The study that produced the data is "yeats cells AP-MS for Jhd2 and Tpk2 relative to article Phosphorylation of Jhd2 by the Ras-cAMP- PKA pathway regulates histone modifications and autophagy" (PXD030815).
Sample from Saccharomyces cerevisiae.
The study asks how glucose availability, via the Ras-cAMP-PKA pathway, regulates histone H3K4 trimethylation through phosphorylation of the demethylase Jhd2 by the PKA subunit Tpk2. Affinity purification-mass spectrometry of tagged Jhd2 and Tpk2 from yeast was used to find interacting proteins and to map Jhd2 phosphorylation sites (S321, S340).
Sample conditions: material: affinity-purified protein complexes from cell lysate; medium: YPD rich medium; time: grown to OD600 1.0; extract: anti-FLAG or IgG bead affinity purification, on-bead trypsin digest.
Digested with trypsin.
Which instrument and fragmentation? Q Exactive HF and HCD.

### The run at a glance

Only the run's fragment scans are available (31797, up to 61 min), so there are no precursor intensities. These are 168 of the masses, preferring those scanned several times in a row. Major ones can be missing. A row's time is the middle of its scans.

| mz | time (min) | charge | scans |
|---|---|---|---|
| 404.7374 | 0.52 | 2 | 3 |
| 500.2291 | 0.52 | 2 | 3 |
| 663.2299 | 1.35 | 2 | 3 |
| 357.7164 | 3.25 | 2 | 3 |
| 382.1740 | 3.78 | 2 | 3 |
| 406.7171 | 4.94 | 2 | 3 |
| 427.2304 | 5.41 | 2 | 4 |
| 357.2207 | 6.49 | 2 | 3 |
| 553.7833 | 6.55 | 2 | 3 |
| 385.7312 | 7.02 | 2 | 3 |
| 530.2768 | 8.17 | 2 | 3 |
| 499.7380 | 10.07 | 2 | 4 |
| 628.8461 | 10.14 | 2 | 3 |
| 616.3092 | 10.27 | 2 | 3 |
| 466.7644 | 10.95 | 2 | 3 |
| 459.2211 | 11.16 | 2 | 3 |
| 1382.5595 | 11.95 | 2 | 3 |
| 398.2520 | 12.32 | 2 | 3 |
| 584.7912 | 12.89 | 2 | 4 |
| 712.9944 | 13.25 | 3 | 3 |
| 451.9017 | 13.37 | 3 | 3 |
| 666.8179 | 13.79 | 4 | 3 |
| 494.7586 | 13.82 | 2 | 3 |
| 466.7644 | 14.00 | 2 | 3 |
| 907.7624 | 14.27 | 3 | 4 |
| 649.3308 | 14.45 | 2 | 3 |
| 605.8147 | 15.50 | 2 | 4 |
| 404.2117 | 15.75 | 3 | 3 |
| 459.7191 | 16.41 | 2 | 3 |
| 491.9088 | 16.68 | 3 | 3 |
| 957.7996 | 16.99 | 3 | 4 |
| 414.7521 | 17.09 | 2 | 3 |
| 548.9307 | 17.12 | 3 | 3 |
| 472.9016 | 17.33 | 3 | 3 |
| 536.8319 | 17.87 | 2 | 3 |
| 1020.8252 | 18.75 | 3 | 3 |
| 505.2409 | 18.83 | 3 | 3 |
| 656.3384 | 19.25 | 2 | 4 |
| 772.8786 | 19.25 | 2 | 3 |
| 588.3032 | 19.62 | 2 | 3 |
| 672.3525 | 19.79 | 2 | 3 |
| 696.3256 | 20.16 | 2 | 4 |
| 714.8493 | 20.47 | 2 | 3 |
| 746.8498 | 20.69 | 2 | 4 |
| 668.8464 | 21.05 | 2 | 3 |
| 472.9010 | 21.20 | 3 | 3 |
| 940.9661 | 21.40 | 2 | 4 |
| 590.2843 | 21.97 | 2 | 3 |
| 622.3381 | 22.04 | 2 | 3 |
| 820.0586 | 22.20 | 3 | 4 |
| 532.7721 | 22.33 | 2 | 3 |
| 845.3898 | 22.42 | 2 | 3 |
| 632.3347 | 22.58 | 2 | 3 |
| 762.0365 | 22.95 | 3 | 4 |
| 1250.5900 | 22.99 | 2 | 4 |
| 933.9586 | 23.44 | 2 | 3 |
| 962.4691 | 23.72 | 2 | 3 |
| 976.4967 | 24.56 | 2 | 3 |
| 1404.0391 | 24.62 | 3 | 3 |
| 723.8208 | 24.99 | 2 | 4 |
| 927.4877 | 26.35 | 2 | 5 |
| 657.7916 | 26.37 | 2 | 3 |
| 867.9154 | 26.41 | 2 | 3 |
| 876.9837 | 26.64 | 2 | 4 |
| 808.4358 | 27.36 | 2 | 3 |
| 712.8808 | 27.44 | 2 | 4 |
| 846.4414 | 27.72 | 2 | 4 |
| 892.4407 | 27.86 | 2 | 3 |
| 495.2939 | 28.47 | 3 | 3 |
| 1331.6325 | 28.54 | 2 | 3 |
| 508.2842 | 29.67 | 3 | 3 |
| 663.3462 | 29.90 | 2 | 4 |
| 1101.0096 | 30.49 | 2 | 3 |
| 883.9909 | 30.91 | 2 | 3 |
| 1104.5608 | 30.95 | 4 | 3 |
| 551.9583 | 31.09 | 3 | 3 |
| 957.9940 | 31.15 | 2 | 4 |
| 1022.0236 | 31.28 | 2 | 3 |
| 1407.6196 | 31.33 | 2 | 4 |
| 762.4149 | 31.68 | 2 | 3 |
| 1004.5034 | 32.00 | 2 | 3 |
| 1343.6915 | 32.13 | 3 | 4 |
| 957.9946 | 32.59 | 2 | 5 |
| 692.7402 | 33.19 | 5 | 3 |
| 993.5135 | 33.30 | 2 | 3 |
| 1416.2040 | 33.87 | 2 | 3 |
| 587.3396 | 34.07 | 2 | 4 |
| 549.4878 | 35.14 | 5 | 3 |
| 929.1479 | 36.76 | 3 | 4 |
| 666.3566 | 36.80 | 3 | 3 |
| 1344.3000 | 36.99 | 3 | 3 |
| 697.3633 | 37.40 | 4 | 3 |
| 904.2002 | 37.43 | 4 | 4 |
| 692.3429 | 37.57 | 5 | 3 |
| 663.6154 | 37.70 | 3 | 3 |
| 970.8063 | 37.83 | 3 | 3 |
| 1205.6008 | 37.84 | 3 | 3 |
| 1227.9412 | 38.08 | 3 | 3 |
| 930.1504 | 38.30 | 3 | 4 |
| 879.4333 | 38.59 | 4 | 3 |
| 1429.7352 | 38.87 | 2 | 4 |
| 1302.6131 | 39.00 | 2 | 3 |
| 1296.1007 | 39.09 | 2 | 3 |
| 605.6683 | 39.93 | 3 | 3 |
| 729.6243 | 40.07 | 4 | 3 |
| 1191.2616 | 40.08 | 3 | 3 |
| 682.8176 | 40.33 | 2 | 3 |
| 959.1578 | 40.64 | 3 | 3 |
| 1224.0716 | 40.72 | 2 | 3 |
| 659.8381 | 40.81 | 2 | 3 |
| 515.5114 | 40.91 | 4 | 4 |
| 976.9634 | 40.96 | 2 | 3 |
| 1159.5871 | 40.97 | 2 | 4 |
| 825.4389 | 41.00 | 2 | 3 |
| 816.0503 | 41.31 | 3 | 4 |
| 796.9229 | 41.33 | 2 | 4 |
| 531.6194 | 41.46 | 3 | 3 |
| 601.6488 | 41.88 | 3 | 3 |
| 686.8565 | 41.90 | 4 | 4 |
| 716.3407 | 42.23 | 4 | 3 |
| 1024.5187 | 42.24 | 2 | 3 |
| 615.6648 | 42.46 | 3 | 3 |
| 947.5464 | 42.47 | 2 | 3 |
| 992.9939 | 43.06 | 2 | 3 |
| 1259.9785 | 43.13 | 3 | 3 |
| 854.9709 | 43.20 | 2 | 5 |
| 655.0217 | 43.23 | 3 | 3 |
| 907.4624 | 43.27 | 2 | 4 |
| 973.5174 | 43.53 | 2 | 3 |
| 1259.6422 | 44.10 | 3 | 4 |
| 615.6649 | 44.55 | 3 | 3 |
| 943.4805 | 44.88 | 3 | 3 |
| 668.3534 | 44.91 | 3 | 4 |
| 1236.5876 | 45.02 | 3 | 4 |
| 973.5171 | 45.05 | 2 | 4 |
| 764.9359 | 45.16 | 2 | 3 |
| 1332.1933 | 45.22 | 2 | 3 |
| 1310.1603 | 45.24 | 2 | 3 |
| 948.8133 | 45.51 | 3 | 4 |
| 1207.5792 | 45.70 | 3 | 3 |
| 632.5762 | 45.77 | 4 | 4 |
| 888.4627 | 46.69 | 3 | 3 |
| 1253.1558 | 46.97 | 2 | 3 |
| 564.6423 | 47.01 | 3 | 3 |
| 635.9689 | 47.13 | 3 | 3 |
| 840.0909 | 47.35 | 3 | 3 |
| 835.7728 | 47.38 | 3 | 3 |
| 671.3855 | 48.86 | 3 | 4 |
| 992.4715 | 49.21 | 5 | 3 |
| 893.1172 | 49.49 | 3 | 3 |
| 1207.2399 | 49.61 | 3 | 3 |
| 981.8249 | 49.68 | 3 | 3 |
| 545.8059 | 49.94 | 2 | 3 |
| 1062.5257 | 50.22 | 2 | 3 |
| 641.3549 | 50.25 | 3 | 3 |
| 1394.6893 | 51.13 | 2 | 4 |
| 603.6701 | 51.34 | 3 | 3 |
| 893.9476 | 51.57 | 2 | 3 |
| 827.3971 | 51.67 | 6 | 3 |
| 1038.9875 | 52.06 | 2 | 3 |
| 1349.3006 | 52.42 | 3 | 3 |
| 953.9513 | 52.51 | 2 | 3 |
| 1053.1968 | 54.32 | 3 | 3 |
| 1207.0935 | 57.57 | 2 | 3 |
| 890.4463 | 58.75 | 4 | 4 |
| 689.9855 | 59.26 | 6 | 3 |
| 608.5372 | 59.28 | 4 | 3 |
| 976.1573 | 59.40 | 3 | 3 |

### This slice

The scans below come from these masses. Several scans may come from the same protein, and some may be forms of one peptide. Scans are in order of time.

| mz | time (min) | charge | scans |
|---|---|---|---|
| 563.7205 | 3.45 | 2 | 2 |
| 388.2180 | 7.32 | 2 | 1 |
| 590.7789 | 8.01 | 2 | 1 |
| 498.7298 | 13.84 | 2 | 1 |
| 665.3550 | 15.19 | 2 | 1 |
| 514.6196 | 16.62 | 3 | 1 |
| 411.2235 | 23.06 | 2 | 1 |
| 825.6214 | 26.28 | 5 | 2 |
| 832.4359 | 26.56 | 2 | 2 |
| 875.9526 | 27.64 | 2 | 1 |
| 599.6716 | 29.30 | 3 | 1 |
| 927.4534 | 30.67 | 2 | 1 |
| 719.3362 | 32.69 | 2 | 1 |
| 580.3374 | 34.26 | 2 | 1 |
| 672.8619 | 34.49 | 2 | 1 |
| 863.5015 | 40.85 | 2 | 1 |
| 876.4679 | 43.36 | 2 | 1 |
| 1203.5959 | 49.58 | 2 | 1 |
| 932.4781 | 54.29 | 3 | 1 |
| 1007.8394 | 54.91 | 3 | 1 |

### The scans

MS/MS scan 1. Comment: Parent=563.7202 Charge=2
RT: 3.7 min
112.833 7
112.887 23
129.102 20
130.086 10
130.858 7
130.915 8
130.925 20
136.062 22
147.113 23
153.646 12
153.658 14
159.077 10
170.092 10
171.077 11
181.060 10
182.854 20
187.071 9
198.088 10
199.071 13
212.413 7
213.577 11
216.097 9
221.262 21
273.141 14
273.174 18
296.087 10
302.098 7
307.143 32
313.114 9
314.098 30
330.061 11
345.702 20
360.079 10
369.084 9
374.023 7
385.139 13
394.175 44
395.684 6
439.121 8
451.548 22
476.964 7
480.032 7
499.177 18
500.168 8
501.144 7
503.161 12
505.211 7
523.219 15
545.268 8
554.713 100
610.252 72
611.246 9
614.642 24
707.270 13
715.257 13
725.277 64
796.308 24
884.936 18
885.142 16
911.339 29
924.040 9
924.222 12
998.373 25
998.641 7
Best hit: QSDADSESC(+57.02)K
Estimated probability: 0.99
Source protein: Peroxiredoxin AHP1 (AHP1, P38013)
Fragment matches:
554.71: prec-H2O^2+
610.25: y5
725.28: y6
394.18: y3
307.14: y2
314.10: b3-NH3
911.34: y8
998.37: y9
796.31: y7
147.11: y1
129.10: y1-H2O
499.18: b5-H2O
523.22: y4
715.26: b7-H2O
385.14: b4-NH3
199.07: b2-NH3
707.27: y6-H2O
159.08: internal DA-CO
130.09: y1-NH3
198.09: b2-H2O
216.10: b2
313.11: b3-H2O
187.07: internal DA
505.21: y4-H2O
302.10: internal DAD

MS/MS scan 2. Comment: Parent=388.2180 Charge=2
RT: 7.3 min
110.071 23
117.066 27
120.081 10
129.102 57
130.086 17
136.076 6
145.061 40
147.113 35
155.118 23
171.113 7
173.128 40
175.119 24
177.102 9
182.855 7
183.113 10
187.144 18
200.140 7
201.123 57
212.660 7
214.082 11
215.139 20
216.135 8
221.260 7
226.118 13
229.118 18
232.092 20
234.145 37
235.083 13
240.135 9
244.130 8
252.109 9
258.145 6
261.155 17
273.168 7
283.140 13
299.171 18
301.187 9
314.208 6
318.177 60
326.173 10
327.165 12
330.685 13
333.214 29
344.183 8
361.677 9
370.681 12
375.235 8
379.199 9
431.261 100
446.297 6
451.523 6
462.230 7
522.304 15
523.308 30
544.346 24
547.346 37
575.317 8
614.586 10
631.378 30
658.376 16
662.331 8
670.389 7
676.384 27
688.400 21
Best hit: SGSLIGNK
Estimated probability: 0.99
Fragment matches:
431.26: y4
318.18: y3
129.10: y1-H2O
145.06: b2
147.11: y1
631.38: y6
117.07: a2
544.35: y5
688.40: y7
232.09: b3
261.16: y2
130.09: y1-NH3
327.17: b4-H2O
214.08: b3-H2O
240.14: internal GSL-H2O
244.13: y2-NH3
216.14: y4^2+
670.39: y7-H2O
258.15: internal GSL
314.21: internal SLI

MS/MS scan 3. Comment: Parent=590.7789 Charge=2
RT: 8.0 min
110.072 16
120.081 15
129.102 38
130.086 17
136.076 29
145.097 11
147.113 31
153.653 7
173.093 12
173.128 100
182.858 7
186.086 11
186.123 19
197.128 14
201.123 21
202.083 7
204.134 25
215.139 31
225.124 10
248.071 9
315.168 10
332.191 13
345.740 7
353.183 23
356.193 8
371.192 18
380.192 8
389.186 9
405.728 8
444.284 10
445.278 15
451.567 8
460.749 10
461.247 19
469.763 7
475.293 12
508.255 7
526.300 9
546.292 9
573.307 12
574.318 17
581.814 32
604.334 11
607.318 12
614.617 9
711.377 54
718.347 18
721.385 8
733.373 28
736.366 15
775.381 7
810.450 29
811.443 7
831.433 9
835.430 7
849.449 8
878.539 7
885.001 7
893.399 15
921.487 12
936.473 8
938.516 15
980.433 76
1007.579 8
Best hit: SISC(+57.02)EESQIK
Estimated probability: 0.99
Source protein: UV excision repair protein RAD23 (RAD23, P32628)
Fragment matches:
173.13: a2
980.43: y8
129.10: y1-H2O
147.11: y1
733.37: y6
201.12: b2
130.09: y1-NH3
893.40: y7
475.29: y4
604.33: y5

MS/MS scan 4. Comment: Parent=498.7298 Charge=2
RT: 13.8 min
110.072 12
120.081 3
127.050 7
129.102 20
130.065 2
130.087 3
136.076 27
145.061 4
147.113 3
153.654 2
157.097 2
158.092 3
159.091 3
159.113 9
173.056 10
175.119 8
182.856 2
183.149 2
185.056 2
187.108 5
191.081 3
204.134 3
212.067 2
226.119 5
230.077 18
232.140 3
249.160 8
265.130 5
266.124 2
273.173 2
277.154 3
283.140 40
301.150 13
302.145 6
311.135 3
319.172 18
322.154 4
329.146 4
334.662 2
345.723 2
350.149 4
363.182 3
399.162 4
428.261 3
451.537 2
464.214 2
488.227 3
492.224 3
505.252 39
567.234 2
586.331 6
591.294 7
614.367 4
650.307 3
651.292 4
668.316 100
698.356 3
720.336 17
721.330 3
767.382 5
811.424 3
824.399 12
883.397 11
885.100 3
Best hit: GDGVYWSGR
Estimated probability: 0.99
Source protein: Peroxiredoxin AHP1 (AHP1, P38013)
Fragment matches:
668.32: y5
505.25: y4
136.08: immonium Y
129.10: internal GV-CO
319.17: y3
230.08: b3
301.15: a4
824.40: y7
173.06: b2
175.12: y1
302.15: y3-NH3
767.38: y6
145.06: a2
350.15: internal YW
329.15: b4
651.29: y5-NH3
322.15: internal YW-CO
232.14: y2
159.09: immonium W
311.14: b4-H2O
158.09: y1-NH3
488.23: y4-NH3
650.31: y5-H2O
334.66: y5^2+
212.07: b3-H2O
157.10: internal GV

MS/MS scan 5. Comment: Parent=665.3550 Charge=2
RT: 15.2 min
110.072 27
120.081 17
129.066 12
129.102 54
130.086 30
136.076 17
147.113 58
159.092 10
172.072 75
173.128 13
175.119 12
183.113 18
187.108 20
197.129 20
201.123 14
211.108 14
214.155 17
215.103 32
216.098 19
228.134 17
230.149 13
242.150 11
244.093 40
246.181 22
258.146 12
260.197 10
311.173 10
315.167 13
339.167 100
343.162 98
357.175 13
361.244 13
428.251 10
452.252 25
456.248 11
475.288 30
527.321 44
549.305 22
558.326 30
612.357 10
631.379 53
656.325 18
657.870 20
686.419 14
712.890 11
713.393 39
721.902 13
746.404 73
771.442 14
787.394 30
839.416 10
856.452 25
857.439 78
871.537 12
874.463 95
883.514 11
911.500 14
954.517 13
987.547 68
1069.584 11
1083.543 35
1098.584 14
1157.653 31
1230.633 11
Best hit: VDQIQDGVNTIK
Estimated probability: 0.99
Source protein: Probable family 17 glucosidase SCW4 (SCW4, P53334)
Fragment matches:
343.16: b3
874.46: y8
857.44: y8-NH3
746.40: y7
987.55: y9
147.11: y1
129.10: y1-H2O
631.38: y6
244.09: internal DQ
215.10: b2
130.09: y1-NH3
475.29: y4
856.45: y8-H2O
549.31: y10-H2O^2+
187.11: a2
216.10: internal NT
214.16: internal QI-CO
1098.58: y10-NH3
361.24: y3
315.17: a3
357.18: internal DQI
456.25: b4
1230.63: y11
242.15: internal QI
260.20: y2
428.25: a4

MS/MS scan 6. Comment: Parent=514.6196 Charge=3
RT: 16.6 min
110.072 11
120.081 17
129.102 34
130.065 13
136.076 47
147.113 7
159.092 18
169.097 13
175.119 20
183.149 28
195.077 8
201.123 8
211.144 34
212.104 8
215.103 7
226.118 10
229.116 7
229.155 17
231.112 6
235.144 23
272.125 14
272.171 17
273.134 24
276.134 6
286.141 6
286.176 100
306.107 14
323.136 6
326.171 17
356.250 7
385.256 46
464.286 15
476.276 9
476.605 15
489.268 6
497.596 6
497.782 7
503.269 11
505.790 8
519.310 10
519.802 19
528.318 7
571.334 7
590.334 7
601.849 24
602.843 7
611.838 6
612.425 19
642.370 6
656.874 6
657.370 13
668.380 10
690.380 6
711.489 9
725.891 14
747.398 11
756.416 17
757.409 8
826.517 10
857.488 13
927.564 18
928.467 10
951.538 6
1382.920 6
Best hit: NPQFQTDVVKPLR
Estimated probability: 0.99
Source protein: Translation initiation factor RLI1 (RLI1, Q03195)
Fragment matches:
385.26: y3
601.85: y10^2+
175.12: y1
612.43: y5
519.80: y9-NH3^2+
927.56: y8
120.08: immonium F
476.61: y12^3+
464.29: y8^2+
657.37: y11-NH3^2+
519.31: y9-H2O^2+
826.52: y7
711.49: y6
195.08: b2-NH3
212.10: b2
528.32: y9^2+
356.25: y6^2+
656.87: y11-H2O^2+
323.14: b3-NH3

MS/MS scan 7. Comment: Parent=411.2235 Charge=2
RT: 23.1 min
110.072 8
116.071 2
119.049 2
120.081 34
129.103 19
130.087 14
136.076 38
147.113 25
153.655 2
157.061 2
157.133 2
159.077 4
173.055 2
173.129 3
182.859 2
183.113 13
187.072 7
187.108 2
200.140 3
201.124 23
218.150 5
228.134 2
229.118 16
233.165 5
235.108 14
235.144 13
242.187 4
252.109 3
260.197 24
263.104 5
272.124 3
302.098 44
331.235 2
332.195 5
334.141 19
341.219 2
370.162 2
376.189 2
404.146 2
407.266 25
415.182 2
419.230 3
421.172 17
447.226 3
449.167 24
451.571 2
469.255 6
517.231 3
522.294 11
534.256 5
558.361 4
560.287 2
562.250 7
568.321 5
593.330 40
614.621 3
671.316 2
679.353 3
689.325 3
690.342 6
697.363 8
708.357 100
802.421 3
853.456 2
Best hit: IDADFLK
Estimated probability: 0.99
Source protein: Proliferating cell nuclear antigen (POL30, P15873)
Fragment matches:
708.36: y6
302.10: internal DAD
593.33: y5
120.08: immonium F
147.11: y1
407.27: y3
449.17: internal DADF
260.20: y2
201.12: a2
334.14: internal ADF
129.10: y1-H2O
229.12: b2
130.09: y1-NH3
235.11: internal DF-CO
522.29: y4
562.25: b5
187.07: internal DA
690.34: y6-H2O
263.10: internal DF
534.26: a5
159.08: internal DA-CO
242.19: y2-H2O
447.23: internal ADFL
415.18: b4
376.19: internal DFL

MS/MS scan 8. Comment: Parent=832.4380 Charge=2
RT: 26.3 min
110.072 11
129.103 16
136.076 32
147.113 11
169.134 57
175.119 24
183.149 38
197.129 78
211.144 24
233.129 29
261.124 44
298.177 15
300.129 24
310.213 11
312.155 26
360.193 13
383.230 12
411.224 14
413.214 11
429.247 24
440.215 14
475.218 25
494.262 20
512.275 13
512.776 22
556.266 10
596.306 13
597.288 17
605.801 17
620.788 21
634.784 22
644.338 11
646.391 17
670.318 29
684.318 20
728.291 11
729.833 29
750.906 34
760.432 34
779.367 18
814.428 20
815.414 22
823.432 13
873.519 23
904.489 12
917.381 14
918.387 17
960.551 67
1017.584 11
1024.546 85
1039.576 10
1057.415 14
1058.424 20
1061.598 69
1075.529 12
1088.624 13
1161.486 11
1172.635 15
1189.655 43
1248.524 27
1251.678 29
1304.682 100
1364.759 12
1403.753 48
Best hit: YPVDQTSLNSGTLIR
Estimated probability: 0.99
Source protein: Glucokinase-1 (GLK1, P17709)
Fragment matches:
1304.68: y12
1061.60: y10
960.55: y9
1403.75: y13
261.12: b2
1189.66: y11
750.91: y14^2+
760.43: y7
136.08: immonium Y
233.13: a2
312.16: internal PVD
475.22: b4
175.12: y1
873.52: y8
646.39: y6
1172.64: y11-NH3
440.22: internal PVDQ
823.43: prec-H2O^2+
360.19: b3
644.34: y12-NH3^2+

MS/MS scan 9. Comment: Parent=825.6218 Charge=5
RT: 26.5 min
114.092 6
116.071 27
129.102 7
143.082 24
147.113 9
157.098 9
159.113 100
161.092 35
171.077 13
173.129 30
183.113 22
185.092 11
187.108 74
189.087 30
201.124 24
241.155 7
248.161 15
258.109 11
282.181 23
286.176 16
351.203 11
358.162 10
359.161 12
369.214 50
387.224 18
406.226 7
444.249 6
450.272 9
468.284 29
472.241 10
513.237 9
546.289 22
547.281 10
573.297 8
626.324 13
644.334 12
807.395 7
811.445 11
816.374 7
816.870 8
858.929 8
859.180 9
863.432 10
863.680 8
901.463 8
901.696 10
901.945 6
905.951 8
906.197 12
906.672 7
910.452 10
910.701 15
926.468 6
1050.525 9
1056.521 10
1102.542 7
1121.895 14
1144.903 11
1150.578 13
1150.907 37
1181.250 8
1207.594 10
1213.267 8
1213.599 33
Best hit: not identified

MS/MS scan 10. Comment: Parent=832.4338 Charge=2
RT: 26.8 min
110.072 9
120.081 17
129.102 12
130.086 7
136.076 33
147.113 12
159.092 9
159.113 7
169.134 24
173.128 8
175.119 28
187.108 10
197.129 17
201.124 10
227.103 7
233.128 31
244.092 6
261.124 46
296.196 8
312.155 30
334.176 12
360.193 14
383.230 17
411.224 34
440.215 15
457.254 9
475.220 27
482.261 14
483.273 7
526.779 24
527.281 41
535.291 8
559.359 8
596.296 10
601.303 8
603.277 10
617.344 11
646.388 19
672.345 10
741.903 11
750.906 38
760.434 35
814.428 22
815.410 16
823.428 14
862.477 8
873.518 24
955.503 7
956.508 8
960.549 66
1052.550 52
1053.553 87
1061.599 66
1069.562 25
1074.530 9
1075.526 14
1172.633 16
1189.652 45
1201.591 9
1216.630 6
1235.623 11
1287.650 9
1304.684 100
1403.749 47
Same precursor as scan 8. The peaks in common include that scan's y7, y8, y9, y10, y11, y12, y13 and y14^2+.
Best hit: YPVDQTSLNSGTLIR
Estimated probability: 0.99
Source protein: Glucokinase-1 (GLK1, P17709)
Fragment matches:
1304.68: y12
960.55: y9
1061.60: y10
1403.75: y13
261.12: b2
1189.65: y11
750.91: y14^2+
760.43: y7
136.08: immonium Y
233.13: a2
312.16: internal PVD
175.12: y1
475.22: b4
873.52: y8
169.13: internal PV-CO
646.39: y6
197.13: internal PV
1172.63: y11-NH3
440.22: internal PVDQ
823.43: prec-H2O^2+
360.19: b3
741.90: y14-H2O^2+
201.12: internal SL
603.28: b5
1287.65: y12-NH3
559.36: y5
173.13: internal SL-CO
244.09: internal DQ

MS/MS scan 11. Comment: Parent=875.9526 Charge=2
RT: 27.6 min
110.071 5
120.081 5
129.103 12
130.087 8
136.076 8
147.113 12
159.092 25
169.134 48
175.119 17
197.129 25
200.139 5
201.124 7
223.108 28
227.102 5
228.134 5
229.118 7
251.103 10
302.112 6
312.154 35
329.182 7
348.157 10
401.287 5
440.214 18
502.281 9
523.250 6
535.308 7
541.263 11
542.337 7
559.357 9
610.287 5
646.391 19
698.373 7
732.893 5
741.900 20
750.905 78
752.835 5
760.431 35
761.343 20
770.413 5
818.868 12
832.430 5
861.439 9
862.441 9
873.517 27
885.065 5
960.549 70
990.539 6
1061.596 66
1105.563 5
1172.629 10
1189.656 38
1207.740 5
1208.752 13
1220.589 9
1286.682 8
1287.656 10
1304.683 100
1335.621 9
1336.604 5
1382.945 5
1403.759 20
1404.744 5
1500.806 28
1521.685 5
Relative to scan 8, the neutral mass is about 87.03 Da heavier. The peaks in common include scan 8's y7, y8, y9, y10, y11, y12, y13 and y14^2+. Moved by the same mass: that scan's b2 to 348.16 (b3 here).
Best hit: SYPVDQTSLNSGTLIR
Estimated probability: 0.99
Source protein: Glucokinase-1 (GLK1, P17709)
Fragment matches:
1304.68: y12
750.91: y14^2+
960.55: y9
1061.60: y10
169.13: internal PV-CO
1189.66: y11
312.15: internal PVD
760.43: y7
223.11: a2
1500.81: y14
873.52: y8
197.13: internal PV
1403.76: y13
741.90: y14-H2O^2+
646.39: y6
440.21: internal PVDQ
175.12: y1
541.26: internal PVDQT
1172.63: y11-NH3
348.16: b3
1287.66: y12-NH3
251.10: b2
559.36: y5
136.08: immonium Y
1286.68: y12-H2O
201.12: internal SL
200.14: internal LN-CO
228.13: internal LN
832.43: y15^2+
401.29: y3

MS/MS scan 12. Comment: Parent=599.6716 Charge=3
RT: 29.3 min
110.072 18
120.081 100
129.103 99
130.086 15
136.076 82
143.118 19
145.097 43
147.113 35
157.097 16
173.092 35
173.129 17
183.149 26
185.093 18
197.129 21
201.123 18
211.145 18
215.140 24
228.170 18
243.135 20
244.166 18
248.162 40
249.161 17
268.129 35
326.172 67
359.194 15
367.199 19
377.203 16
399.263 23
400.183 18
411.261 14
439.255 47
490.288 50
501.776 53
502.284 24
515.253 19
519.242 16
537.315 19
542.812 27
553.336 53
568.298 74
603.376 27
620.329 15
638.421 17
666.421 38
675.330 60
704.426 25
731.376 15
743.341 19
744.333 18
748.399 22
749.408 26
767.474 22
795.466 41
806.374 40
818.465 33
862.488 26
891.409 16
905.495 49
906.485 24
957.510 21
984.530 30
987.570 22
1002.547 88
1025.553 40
Best hit: KVPLDLEPSNTILETK
Estimated probability: 0.99
Source protein: UV excision repair protein RAD23 (RAD23, P32628)
Fragment matches:
129.10: y1-H2O
1002.55: y9
568.30: internal PLDLE
326.17: internal PLD
501.78: y9^2+
553.34: b5
490.29: y4
905.50: y8
439.26: internal PLDL
795.47: b7
248.16: y2
666.42: b6
147.11: y1
818.47: y7
984.53: y9-H2O
603.38: y5
704.43: y6
400.18: internal PSNT
228.17: b2
211.15: b2-NH3
638.42: a6
377.20: y3
130.09: y1-NH3
359.19: y3-H2O

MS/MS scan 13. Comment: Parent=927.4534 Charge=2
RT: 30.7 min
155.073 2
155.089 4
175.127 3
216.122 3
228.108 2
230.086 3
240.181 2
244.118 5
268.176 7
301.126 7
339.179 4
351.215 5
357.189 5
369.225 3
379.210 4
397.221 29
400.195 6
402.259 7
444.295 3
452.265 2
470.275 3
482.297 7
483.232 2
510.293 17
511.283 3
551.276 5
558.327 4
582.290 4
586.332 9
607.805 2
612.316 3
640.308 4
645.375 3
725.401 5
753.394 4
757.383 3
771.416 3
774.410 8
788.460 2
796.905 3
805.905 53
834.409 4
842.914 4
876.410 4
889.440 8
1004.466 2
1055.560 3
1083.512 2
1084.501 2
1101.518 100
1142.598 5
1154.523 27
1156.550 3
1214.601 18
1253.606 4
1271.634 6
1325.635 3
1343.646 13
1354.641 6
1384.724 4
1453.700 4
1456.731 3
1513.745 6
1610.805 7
Best hit: GWPGLEIPDDEKDQVR
Estimated probability: 0.99
Source protein: Alpha,alpha-trehalose-phosphate synthase [UDP-forming] 56 kDa subunit (TPS1, Q00764)
Fragment matches:
1101.52: y9
805.91: y14^2+
1214.60: y10
510.29: internal PGLEI
1343.65: y11
774.41: y6
889.44: y7
1610.81: y14
1513.75: y13
725.40: a7
640.31: b6
753.39: b7
1325.64: y11-H2O
612.32: a6
757.38: y13^2+
645.38: y5
796.91: y14-H2O^2+
1456.73: y12
1004.47: y8
1083.51: y9-H2O
1084.50: y9-NH3
607.81: y10^2+

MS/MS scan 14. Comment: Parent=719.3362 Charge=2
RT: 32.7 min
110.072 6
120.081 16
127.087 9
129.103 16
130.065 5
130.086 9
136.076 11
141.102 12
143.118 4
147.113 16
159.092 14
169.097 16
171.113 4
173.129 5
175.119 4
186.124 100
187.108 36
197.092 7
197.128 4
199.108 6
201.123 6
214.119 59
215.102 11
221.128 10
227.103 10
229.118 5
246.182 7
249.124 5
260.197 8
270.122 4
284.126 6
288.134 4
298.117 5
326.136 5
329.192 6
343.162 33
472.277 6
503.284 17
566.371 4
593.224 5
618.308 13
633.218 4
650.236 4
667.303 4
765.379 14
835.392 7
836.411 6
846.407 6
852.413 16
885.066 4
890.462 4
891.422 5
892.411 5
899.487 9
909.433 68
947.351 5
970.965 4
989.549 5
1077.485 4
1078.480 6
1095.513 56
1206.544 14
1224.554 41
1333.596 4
Best hit: NVEWGSFDNELK
Estimated probability: 0.99
Source protein: Glucokinase-1 (GLK1, P17709)
Fragment matches:
186.12: a2
909.43: y8
214.12: b2
1095.51: y9
1224.55: y10
343.16: b3
503.28: y4
147.11: y1
852.41: y7
129.10: y1-H2O
120.08: immonium F
159.09: immonium W
765.38: y6
1206.54: y10-H2O
618.31: y5
130.09: y1-NH3
260.20: y2
835.39: y7-NH3
197.09: b2-NH3
1078.48: y9-NH3
201.12: internal VE-CO
891.42: y8-H2O
892.41: y8-NH3
229.12: internal VE
326.14: b3-NH3

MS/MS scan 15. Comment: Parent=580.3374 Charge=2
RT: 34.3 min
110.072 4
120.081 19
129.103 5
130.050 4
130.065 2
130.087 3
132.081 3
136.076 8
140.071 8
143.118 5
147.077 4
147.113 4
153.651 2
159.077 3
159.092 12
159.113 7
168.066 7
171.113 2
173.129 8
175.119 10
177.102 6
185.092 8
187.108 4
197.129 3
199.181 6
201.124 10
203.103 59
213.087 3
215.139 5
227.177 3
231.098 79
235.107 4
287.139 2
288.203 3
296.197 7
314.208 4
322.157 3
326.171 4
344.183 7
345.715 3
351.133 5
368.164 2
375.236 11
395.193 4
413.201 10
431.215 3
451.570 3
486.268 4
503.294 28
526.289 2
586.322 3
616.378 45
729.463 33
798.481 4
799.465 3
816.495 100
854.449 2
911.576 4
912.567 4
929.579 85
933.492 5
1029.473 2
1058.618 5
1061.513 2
Best hit: TELSLLQSLR
Estimated probability: 0.99
Source protein: Glucokinase-1 (GLK1, P17709)
Fragment matches:
816.50: y7
929.58: y8
231.10: b2
203.10: a2
616.38: y5
729.46: y6
503.29: y4
375.24: y3
175.12: y1
201.12: internal LS
413.20: b4-H2O
173.13: internal LS-CO
296.20: internal LSL-H2O
344.18: b3
199.18: internal LL-CO
1058.62: y9
911.58: y8-H2O
314.21: internal LSL
798.48: y7-H2O
486.27: y4-NH3
326.17: b3-H2O
227.18: internal LL
288.20: y2
213.09: b2-H2O
431.22: b4
799.47: y7-NH3
526.29: b5-H2O

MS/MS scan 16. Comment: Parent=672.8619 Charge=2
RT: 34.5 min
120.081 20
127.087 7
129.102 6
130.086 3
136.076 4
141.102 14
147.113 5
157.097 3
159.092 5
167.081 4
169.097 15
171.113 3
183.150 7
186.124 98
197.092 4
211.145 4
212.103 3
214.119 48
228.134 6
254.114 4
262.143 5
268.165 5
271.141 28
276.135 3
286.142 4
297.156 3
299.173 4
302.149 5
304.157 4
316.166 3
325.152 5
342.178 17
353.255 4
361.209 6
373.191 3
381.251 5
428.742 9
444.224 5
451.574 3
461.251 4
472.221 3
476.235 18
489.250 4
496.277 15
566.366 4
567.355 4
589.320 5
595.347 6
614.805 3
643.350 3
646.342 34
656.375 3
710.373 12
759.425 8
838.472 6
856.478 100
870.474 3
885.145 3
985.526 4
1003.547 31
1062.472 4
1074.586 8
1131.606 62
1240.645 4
Best hit: NVGAFPIGIDVDK
Estimated probability: 0.99
Source protein: Alpha,alpha-trehalose-phosphate synthase [UDP-forming] 56 kDa subunit (TPS1, Q00764)
Fragment matches:
856.48: y8
186.12: a2
1131.61: y11
214.12: b2
646.34: y6
1003.55: y9
271.14: b3
120.08: immonium F
476.24: y4
342.18: b4
496.28: internal PIGID
428.74: y8^2+
1074.59: y10
759.43: y7
183.15: internal PI-CO
595.35: internal PIGIDV
361.21: y3
129.10: y1-H2O
838.47: y8-H2O
228.13: internal VGA
262.14: y2
589.32: y5
147.11: y1
268.17: internal PIG
325.15: b4-NH3
381.25: internal PIGI
211.15: internal PI
197.09: b2-NH3
254.11: b3-NH3
461.25: a5
489.25: b5
286.14: internal GID
316.17: internal AFP
171.11: internal IG
472.22: b5-NH3
130.09: y1-NH3
157.10: internal VG
276.14: internal GAF

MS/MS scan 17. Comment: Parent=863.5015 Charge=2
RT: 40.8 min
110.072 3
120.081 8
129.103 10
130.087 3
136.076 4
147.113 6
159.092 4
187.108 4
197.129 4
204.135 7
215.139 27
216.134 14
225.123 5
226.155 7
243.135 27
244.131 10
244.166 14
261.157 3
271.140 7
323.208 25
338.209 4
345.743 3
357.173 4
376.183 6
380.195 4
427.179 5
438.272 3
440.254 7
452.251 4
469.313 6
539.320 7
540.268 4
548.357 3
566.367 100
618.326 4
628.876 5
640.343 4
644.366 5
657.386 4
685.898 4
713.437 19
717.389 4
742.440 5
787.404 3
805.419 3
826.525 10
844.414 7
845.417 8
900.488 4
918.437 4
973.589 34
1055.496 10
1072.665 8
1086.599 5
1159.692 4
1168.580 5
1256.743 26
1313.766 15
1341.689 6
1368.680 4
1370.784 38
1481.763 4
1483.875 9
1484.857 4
Best hit: ELLGGPSVFIFPPKPK
Estimated probability: 0.99
Fragment matches:
566.37: y5
1370.78: y13
973.59: y8
215.14: a2
243.14: b2
1256.74: y11
323.21: internal PPK
713.44: y6
1313.77: y12
244.17: y2
826.53: y7
129.10: y1-H2O
1483.88: y14
120.08: immonium F
1072.67: y9
226.16: y2-H2O
147.11: y1
469.31: y4
628.88: y11^2+
742.44: y14^2+
225.12: b2-H2O
1159.69: y10
685.90: y13^2+
452.25: b5-H2O
338.21: b3-H2O
657.39: y12^2+
187.11: internal SV
900.49: b9
130.09: y1-NH3

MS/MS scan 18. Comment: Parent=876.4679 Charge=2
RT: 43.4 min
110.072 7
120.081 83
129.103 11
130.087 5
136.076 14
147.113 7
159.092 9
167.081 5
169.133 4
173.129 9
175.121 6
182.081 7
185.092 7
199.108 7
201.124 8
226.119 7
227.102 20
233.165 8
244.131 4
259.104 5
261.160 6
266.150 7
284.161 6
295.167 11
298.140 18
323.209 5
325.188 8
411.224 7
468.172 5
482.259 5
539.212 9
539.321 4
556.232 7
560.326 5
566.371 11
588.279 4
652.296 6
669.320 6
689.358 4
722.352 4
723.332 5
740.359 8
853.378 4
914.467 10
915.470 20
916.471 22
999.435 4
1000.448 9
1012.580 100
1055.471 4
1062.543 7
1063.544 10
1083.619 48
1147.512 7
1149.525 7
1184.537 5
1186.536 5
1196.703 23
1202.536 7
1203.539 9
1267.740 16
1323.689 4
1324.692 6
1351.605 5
Best hit: SGNPEALAPLLENISAR
Estimated probability: 0.90
Source protein: UV excision repair protein RAD23 (RAD23, P32628)
Fragment matches:
1012.58: y9
1083.62: y10
1196.70: y11
298.14: internal PEA
1267.74: y12
539.21: b6-NH3
740.36: b8
411.22: internal PEAL
556.23: b6
652.30: b7-NH3
175.12: y1
669.32: b7
723.33: b8-NH3
259.10: b3
468.17: b5-NH3
482.26: internal PEALA
722.35: b8-H2O
689.36: y6

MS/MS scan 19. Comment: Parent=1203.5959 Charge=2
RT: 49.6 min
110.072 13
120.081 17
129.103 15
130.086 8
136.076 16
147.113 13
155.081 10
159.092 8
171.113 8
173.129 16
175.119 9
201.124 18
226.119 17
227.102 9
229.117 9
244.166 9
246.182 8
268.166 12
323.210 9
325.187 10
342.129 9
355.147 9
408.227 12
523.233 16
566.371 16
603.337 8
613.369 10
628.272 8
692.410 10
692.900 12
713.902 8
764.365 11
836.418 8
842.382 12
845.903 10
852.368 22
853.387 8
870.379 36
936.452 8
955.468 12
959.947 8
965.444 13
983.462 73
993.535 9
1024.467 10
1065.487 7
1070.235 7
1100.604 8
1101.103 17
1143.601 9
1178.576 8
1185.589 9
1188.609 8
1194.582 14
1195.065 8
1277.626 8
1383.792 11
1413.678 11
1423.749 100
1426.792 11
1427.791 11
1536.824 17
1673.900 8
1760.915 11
Best hit: SPTC(+57.02)TVSHIPGYINYLDELVK
Estimated probability: 0.90
Source protein: Peroxiredoxin AHP1 (AHP1, P38013)
Fragment matches:
1423.75: y12
983.46: b9
870.38: b8
852.37: b8-H2O
201.12: internal TV
1536.82: y13
136.08: immonium Y
173.13: internal TV-CO
129.10: y1-H2O
1194.58: prec-H2O^2+
147.11: y1
110.07: immonium H
965.44: b9-H2O
842.38: a8
268.17: internal IPG
955.47: a9
764.37: b14^2+
1760.92: y15
1413.68: b13
155.08: internal PG
845.90: b15^2+
1024.47: b18^2+
993.54: y8
229.12: internal LD
246.18: y2
1673.90: y14
959.95: b17^2+
628.27: b6-H2O
603.34: y5
130.09: y1-NH3

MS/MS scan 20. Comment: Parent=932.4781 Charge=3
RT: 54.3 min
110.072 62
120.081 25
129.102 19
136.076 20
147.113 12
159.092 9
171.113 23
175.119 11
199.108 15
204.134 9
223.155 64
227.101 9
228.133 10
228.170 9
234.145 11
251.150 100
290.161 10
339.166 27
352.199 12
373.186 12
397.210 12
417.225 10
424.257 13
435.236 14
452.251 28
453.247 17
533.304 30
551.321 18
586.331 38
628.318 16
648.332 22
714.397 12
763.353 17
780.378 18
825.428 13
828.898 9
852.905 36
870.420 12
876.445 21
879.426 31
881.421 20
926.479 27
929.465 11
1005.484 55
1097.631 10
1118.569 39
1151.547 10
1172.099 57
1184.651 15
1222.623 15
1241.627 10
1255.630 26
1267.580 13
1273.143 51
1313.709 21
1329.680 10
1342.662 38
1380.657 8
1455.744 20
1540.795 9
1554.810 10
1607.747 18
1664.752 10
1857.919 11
Best hit: HLTTPFQLSSEVLSHIEIDDSTGLR
Estimated probability: 0.99
Source protein: Glucokinase-1 (GLK1, P17709)
Fragment matches:
251.15: b2
223.16: a2
110.07: immonium H
1172.10: y21^2+
1005.48: y9
1273.14: y23^2+
1118.57: y10
1342.66: y12
533.30: y5
926.48: prec-H2O^3+
1255.63: y11
120.08: immonium F
171.11: internal GL
648.33: y6
876.45: y8
1455.74: y13
453.25: b4
763.35: y7
628.32: y11^2+
199.11: internal TP
1222.62: y22^2+
435.24: b4-H2O
825.43: b7
373.19: internal PFQ
352.20: b3
1857.92: y17
175.12: y1
929.47: y17^2+
1241.63: b11
1329.68: y24^2+
1554.81: y14
1540.80: b14

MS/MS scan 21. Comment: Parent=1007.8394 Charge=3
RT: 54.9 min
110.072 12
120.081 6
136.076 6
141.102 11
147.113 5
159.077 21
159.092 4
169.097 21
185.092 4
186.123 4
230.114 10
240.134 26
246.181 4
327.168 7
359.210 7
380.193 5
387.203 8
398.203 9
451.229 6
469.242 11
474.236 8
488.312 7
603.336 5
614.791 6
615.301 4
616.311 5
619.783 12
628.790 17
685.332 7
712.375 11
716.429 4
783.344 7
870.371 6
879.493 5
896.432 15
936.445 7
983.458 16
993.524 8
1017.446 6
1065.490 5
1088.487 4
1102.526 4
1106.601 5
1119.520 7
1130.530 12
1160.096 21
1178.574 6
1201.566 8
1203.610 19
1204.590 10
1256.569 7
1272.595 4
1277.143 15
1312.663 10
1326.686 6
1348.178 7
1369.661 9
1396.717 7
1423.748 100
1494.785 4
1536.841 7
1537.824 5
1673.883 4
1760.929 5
Compared with scan 19, the neutral mass is about 615.32 Da heavier. Recurring here: scan 19's y1, y2, y5, y8, y12, y13, y14 and y15.
Best hit: TGAPAAFSPTC(+57.02)TVSHIPGYINYLDELVK
Estimated probability: 0.99
Source protein: Peroxiredoxin AHP1 (AHP1, P38013)
Fragment matches:
1423.75: y12
240.13: internal APA
169.10: internal AP
159.08: b2
1160.10: y20^2+
1203.61: y21^2+
1277.14: y22^2+
110.07: immonium H
712.38: y12^2+
469.24: b6
141.10: internal AP-CO
1312.66: y23^2+
230.11: b3
398.20: b5
993.52: y8
387.20: internal PAAF
474.24: internal PAAFS
1201.57: b23-NH3^2+
685.33: b8-H2O
1536.84: y13
1396.72: y25^2+
327.17: b4
488.31: y4
1348.18: y24^2+
120.08: immonium F
451.23: b6-H2O
136.08: immonium Y
1326.69: y11
1106.60: y9
603.34: y5
616.31: b7
1760.93: y15
380.19: b5-H2O
147.11: y1
879.49: y7
1673.88: y14
185.09: internal SP
246.18: y2
716.43: y6

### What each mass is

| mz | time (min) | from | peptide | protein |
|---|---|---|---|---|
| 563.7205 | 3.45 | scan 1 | QSDADSESC(+57.02)K | AHP1 |
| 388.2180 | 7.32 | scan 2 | SGSLIGNK | - |
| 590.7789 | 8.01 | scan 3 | SISC(+57.02)EESQIK | RAD23 |
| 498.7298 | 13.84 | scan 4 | GDGVYWSGR | AHP1 |
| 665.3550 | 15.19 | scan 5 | VDQIQDGVNTIK | SCW4 |
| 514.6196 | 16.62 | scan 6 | NPQFQTDVVKPLR | RLI1 |
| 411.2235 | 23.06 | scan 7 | IDADFLK | POL30 |
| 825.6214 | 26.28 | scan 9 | unknown | - |
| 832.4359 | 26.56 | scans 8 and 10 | YPVDQTSLNSGTLIR | GLK1 |
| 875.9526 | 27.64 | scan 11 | SYPVDQTSLNSGTLIR | GLK1 |
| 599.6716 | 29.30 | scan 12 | KVPLDLEPSNTILETK | RAD23 |
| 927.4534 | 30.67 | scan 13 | GWPGLEIPDDEKDQVR | TPS1 |
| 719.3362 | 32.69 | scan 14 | NVEWGSFDNELK | GLK1 |
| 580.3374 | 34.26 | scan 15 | TELSLLQSLR | GLK1 |
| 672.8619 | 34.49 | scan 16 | NVGAFPIGIDVDK | TPS1 |
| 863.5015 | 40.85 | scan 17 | ELLGGPSVFIFPPKPK | - |
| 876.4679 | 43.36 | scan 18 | SGNPEALAPLLENISAR | RAD23 |
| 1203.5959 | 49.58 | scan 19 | SPTC(+57.02)TVSHIPGYINYLDELVK | AHP1 |
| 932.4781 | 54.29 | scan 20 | HLTTPFQLSSEVLSHIEIDDSTGLR | GLK1 |
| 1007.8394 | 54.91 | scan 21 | TGAPAAFSPTC(+57.02)TVSHIPGYINYLDELVK | AHP1 |

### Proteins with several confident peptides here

- Scans 1, 4, 19 and 21: 4 peptides of Peroxiredoxin AHP1 (AHP1, P38013). These scans cover residues 23-32, 52-79 and 133-141 of its 176 residues.
- Scans 3, 12 and 18: 3 peptides of UV excision repair protein RAD23 (RAD23, P32628). These scans cover residues 13-28, 34-43 and 270-286 of its 398 residues.
- Scans 8, 10, 11, 14, 15 and 20: 5 peptides of Glucokinase-1 (GLK1, P17709). These scans cover residues 164-179, 287-298, 361-385 and 387-396 of its 500 residues.
- Scans 13 and 16: 2 peptides of Alpha,alpha-trehalose-phosphate synthase [UDP-forming] 56 kDa subunit (TPS1, Q00764). These scans cover residues 64-79 and 249-261 of its 495 residues.